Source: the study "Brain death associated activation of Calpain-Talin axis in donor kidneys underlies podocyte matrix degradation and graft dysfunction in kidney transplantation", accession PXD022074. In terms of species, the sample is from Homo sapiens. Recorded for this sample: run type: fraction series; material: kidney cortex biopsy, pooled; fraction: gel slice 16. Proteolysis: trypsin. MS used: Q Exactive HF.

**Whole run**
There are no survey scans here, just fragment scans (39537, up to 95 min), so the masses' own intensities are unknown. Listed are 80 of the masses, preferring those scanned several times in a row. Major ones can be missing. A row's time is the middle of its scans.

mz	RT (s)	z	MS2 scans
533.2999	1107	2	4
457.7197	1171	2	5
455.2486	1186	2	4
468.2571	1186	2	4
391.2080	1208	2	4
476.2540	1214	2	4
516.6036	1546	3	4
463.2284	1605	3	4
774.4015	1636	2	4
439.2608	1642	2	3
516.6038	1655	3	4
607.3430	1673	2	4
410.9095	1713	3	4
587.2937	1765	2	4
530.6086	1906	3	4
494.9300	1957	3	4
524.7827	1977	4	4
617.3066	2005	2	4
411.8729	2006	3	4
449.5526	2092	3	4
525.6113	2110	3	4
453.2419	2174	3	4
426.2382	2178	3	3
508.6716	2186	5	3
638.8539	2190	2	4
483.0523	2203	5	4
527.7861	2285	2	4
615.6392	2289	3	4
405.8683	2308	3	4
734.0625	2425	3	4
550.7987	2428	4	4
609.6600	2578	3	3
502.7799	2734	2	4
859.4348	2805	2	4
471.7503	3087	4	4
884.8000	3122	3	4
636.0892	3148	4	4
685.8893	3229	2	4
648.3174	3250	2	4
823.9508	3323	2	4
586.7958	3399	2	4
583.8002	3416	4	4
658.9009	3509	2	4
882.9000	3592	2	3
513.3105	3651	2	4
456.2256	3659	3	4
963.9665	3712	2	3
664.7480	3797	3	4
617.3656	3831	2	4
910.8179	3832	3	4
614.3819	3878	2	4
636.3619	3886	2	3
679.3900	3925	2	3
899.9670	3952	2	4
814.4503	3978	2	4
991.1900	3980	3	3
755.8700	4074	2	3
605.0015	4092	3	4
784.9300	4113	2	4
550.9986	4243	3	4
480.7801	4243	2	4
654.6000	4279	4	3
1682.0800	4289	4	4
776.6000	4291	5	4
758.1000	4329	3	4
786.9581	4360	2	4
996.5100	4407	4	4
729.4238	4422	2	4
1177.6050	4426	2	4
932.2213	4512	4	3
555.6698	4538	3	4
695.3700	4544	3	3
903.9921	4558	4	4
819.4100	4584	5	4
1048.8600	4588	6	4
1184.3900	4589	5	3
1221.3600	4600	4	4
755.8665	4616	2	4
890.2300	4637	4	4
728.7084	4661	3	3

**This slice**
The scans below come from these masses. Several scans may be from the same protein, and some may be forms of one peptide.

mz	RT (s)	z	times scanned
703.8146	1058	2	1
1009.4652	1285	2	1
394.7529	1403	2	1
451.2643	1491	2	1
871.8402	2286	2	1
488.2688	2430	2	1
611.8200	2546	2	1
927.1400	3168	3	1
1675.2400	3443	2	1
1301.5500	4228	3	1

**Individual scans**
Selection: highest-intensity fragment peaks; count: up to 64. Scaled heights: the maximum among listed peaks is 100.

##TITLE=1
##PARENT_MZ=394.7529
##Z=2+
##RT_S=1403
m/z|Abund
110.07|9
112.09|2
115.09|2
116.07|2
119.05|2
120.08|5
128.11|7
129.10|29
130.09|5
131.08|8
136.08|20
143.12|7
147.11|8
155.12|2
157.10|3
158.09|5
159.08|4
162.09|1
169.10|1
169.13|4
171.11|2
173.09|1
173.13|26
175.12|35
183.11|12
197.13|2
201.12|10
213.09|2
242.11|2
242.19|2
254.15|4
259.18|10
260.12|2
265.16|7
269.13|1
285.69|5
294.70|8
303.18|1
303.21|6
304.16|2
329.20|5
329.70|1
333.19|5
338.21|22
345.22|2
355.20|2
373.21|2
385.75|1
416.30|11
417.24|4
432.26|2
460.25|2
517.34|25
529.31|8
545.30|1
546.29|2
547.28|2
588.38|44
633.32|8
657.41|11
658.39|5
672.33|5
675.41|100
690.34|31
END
Assignment: ISATLKR
Reliability: 0.99
Other candidates: -
Ion assignments:
675.41 → y6+
588.38 → y5+
175.12 → y1+
173.13 → a2+
517.34 → y4+
338.21 → y6++
183.11 → b2-H2O+
657.41 → y6-H2O+
416.30 → y3+
201.12 → b2+
259.18 → y4++
294.70 → y5++
131.08 → internal-SA-CO
303.21 → y2+
158.09 → y1-NH3+
329.20 → y6-H2O++
658.39 → y6-NH3+
285.69 → y5-H2O++
254.15 → b3-H2O+
159.08 → internal-SA
112.09 → immonium R-NH3
355.20 → b4-H2O+
260.12 → internal-SAT
242.11 → internal-SAT-H2O
242.19 → internal-LK
373.21 → b4+
173.09 → internal-AT
329.70 → y6-NH3++
385.75 → prec-H2O++

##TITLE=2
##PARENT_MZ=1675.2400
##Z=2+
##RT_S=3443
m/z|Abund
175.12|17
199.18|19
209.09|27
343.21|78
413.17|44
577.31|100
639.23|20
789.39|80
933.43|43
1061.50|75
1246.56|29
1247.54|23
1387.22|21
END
Assignment: ILAPGEEENLEFEEDEEEGGAGAGSPDSFPAR with an M+1 precursor
Reliability: 0.55
Other candidates: ILAPGEEEN[+0.9840]LEFEEDEEEGGAGAGSPDSFPAR 0.05; something else 0.40
Ion assignments (top candidate):
577.31 → y5+
789.39 → y7+
343.21 → y3+
1061.50 → y11+
413.17 → internal-PGEE
933.43 → y9+
1246.56 → y14+
199.18 → a2+
175.12 → y1+

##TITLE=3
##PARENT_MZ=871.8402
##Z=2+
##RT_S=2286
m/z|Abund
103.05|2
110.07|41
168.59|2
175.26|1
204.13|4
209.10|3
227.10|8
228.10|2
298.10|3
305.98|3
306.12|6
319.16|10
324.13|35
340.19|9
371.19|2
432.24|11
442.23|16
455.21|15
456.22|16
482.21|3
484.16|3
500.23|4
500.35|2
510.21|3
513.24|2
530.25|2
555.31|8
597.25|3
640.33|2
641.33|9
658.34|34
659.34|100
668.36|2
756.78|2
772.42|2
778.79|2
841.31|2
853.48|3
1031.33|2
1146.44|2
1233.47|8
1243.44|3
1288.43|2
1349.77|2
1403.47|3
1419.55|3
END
Assignment: DAHWSEDSEADC[+57.0215]HAL
Reliability: 0.99
Other candidates: -
Ion assignments:
110.07 → immonium H
324.13 → b3+
1233.47 → y11+
306.12 → b3-H2O+
500.23 → y4+
1419.55 → y12+
510.21 → b4+
1243.44 → b11+
1403.47 → b12+
482.21 → y4-H2O+
484.16 → internal-ADC[+57.0215]H
597.25 → b5+
841.31 → b7+
1146.44 → y10+
778.79 → y13++

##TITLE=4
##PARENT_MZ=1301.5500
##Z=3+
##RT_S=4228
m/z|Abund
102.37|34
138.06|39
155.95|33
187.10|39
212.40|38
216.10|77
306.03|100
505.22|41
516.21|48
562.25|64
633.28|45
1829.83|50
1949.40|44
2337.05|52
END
Assignment: NTDNAWMETEAVNYHDETGEIMDNLMLEAGDDAGK with an M+3 precursor
Reliability: 0.35
Other candidates: NTDNAWMETEAVNYHDETGEIMDN[+0.9840]LMLEAGDDAGK with an M+2 precursor 0.15; NTDNAWMETEAVN[+0.9840]YHDETGEIMDNLMLEAGDDAGK with an M+2 precursor 0.10; something else 0.40
Ion assignments (top candidate):
216.10 → b2+
562.25 → y6+
516.21 → b5+
633.28 → y7+
505.22 → y5+

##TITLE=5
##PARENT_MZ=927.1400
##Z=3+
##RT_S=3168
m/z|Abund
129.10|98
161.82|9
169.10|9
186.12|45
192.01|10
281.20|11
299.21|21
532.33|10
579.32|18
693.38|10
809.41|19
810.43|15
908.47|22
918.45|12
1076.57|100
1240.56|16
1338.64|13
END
Assignment: KTSLDVSNSAEPGFLAPGARSN[+0.9840]IQYR
Reliability: 0.40
Other candidates: KTSLDVSNSAEPGFLAPGARSNIQYR with an M+1 precursor 0.15; something else 0.45
Ion assignments (top candidate):
809.41 → b16++
579.32 → y4+

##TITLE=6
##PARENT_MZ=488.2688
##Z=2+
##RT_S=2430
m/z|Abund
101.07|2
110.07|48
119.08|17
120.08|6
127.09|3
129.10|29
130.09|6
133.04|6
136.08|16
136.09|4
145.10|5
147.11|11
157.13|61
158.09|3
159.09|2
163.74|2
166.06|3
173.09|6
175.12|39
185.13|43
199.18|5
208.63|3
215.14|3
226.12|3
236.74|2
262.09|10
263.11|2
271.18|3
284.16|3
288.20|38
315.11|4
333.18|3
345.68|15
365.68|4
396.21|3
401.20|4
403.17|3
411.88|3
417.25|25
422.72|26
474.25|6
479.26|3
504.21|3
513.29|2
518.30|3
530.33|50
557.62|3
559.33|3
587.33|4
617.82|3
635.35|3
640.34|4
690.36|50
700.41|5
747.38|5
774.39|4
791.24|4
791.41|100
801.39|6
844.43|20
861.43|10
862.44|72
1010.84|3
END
Assignment: IATC[+57.0215]LELR
Reliability: 0.99
Other candidates: -
Ion assignments:
791.41 → y6+
862.44 → y7+
157.13 → a2+
530.33 → y4+
690.36 → y5+
185.13 → b2+
175.12 → y1+
288.20 → y2+
422.72 → y7-H2O++
417.25 → y3+
844.43 → y7-H2O+
345.68 → y5++
262.09 → internal-TC[+57.0215]
173.09 → internal-AT
133.04 → immonium C(cam)
145.10 → internal-AT-CO
271.18 → y2-NH3+
158.09 → y1-NH3+
396.21 → y6++
504.21 → internal-TC[+57.0215]LE
479.26 → prec-H2O++
403.17 → internal-C[+57.0215]LE

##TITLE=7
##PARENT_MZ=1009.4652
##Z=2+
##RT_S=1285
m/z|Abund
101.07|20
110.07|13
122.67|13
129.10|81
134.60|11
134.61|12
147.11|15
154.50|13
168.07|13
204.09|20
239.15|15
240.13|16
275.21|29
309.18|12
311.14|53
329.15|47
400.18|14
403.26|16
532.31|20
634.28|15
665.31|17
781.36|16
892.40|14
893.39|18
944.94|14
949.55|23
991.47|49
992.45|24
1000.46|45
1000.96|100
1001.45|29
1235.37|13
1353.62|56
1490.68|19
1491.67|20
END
Assignment: EAQAQHNNSEFTEEQKK
Reliability: 0.99
Other candidates: -
Ion assignments:
1000.96 → prec-NH3++
129.10 → y1-H2O+
1353.62 → y11+
311.14 → b3-H2O+
329.15 → b3+
1000.46 → prec-H2O++
275.21 → y2+
532.31 → y4+
101.07 → immonium Q
1491.67 → y12+ M+1
1490.68 → y12+
893.39 → b8+
403.26 → y3+
147.11 → y1+
944.94 → y16++
400.18 → b4+
110.07 → immonium H

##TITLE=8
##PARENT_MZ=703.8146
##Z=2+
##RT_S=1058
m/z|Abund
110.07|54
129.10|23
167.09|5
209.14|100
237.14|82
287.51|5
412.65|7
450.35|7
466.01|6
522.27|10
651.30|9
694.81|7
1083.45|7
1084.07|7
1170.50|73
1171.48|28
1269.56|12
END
Assignment: HVSSETDESC[+57.0215]KK
Reliability: 0.90
Other candidates: -
Ion assignments:
209.14 → a2+
237.14 → b2+
1170.50 → y10+
110.07 → immonium H
129.10 → y1-H2O+
1269.56 → y11+
522.27 → y4+
651.30 → y5+
694.81 → prec-H2O++
1083.45 → y9+

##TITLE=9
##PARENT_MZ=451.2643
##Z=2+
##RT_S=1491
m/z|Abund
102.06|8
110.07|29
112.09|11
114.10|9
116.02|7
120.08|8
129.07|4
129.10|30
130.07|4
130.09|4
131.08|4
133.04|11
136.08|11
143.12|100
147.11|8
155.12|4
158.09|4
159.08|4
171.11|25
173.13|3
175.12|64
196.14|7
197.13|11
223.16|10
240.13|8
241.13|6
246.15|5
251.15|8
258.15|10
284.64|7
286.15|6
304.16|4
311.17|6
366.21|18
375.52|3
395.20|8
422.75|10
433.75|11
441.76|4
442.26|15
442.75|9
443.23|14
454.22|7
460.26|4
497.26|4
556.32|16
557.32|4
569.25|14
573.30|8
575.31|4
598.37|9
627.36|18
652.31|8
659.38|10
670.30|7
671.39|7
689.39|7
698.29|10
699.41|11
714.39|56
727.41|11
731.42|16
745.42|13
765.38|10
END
Assignment: GLSAIRER
Reliability: 0.99
Other candidates: -
Ion assignments:
143.12 → a2+
175.12 → y1+
714.39 → y6-NH3+
171.11 → b2+
366.21 → y6++
627.36 → y5-NH3+
731.42 → y6+
556.32 → y4-NH3+
442.26 → b5+
443.23 → y3-NH3+
699.41 → a7+
112.09 → immonium R-NH3
727.41 → b7+
422.75 → y7++
598.37 → b6+
442.75 → prec-NH3++
240.13 → b3-H2O+
102.06 → immonium E
311.17 → b4-H2O+
286.15 → y2-H2O+
158.09 → y1-NH3+
304.16 → y2+
460.26 → y3+
159.08 → internal-SA
131.08 → internal-SA-CO

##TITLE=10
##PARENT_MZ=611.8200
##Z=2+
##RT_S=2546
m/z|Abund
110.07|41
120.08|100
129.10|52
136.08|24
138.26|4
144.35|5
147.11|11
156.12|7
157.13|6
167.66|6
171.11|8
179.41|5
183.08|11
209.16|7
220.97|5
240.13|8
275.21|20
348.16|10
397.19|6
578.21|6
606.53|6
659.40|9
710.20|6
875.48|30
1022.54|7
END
Assignment: [+42.0106]-SAFSEAALEKK
Reliability: 0.99
Other candidates: -
Ion assignments:
120.08 → immonium F
129.10 → y1-H2O+
875.48 → y8+
275.21 → y2+
147.11 → y1+
183.08 → b2-H2O+
348.16 → b3+
659.40 → y6+
1022.54 → y9+

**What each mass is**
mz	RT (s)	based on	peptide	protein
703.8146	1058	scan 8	HVSSETDESC[+57.0215]KK	RPRD1A
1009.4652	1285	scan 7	EAQAQHNNSEFTEEQKK	AIDA
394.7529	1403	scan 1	ISATLKR	NUDT9
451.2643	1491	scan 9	GLSAIRER	APOE
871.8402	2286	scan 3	DAHWSEDSEADC[+57.0215]HAL	NUDT9
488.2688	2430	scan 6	IATC[+57.0215]LELR	AIDA
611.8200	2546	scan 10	[+42.0106]-SAFSEAALEKK	RPRD1A
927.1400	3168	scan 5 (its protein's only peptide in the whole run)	KTSLDVSNSAEPGFLAPGARSN[+0.9840]IQYR (only a guess)	NAV1, if the peptide is right (rests on one peptide)
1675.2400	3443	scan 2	ILAPGEEENLEFEEDEEEGGAGAGSPDSFPAR with an M+1 precursor (uncertain)	AIDA, if the peptide is right
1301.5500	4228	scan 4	NTDNAWMETEAVNYHDETGEIMDNLMLEAGDDAGK with an M+3 precursor (only a guess)	NUDT9, if the peptide is right

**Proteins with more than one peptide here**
- Scans 1 and 3: 2 peptides of ADP-ribose pyrophosphatase, mitochondrial (NUDT9, Q9BW91). These scans cover residues 223-229 and 336-350 of its 350 residues. Scan 4 may belong here too.
- Scans 6 and 7: 2 peptides of Axin interactor, dorsalization-associated protein (AIDA, Q96BJ3). These scans cover residues 45-61 and 66-73 of its 306 residues. Scan 2 may belong here too.
- Scans 8 and 10: 2 peptides of Regulation of nuclear pre-mRNA domain-containing protein 1A (RPRD1A, Q96P16). These scans cover residues 2-12 and 91-102 of its 312 residues.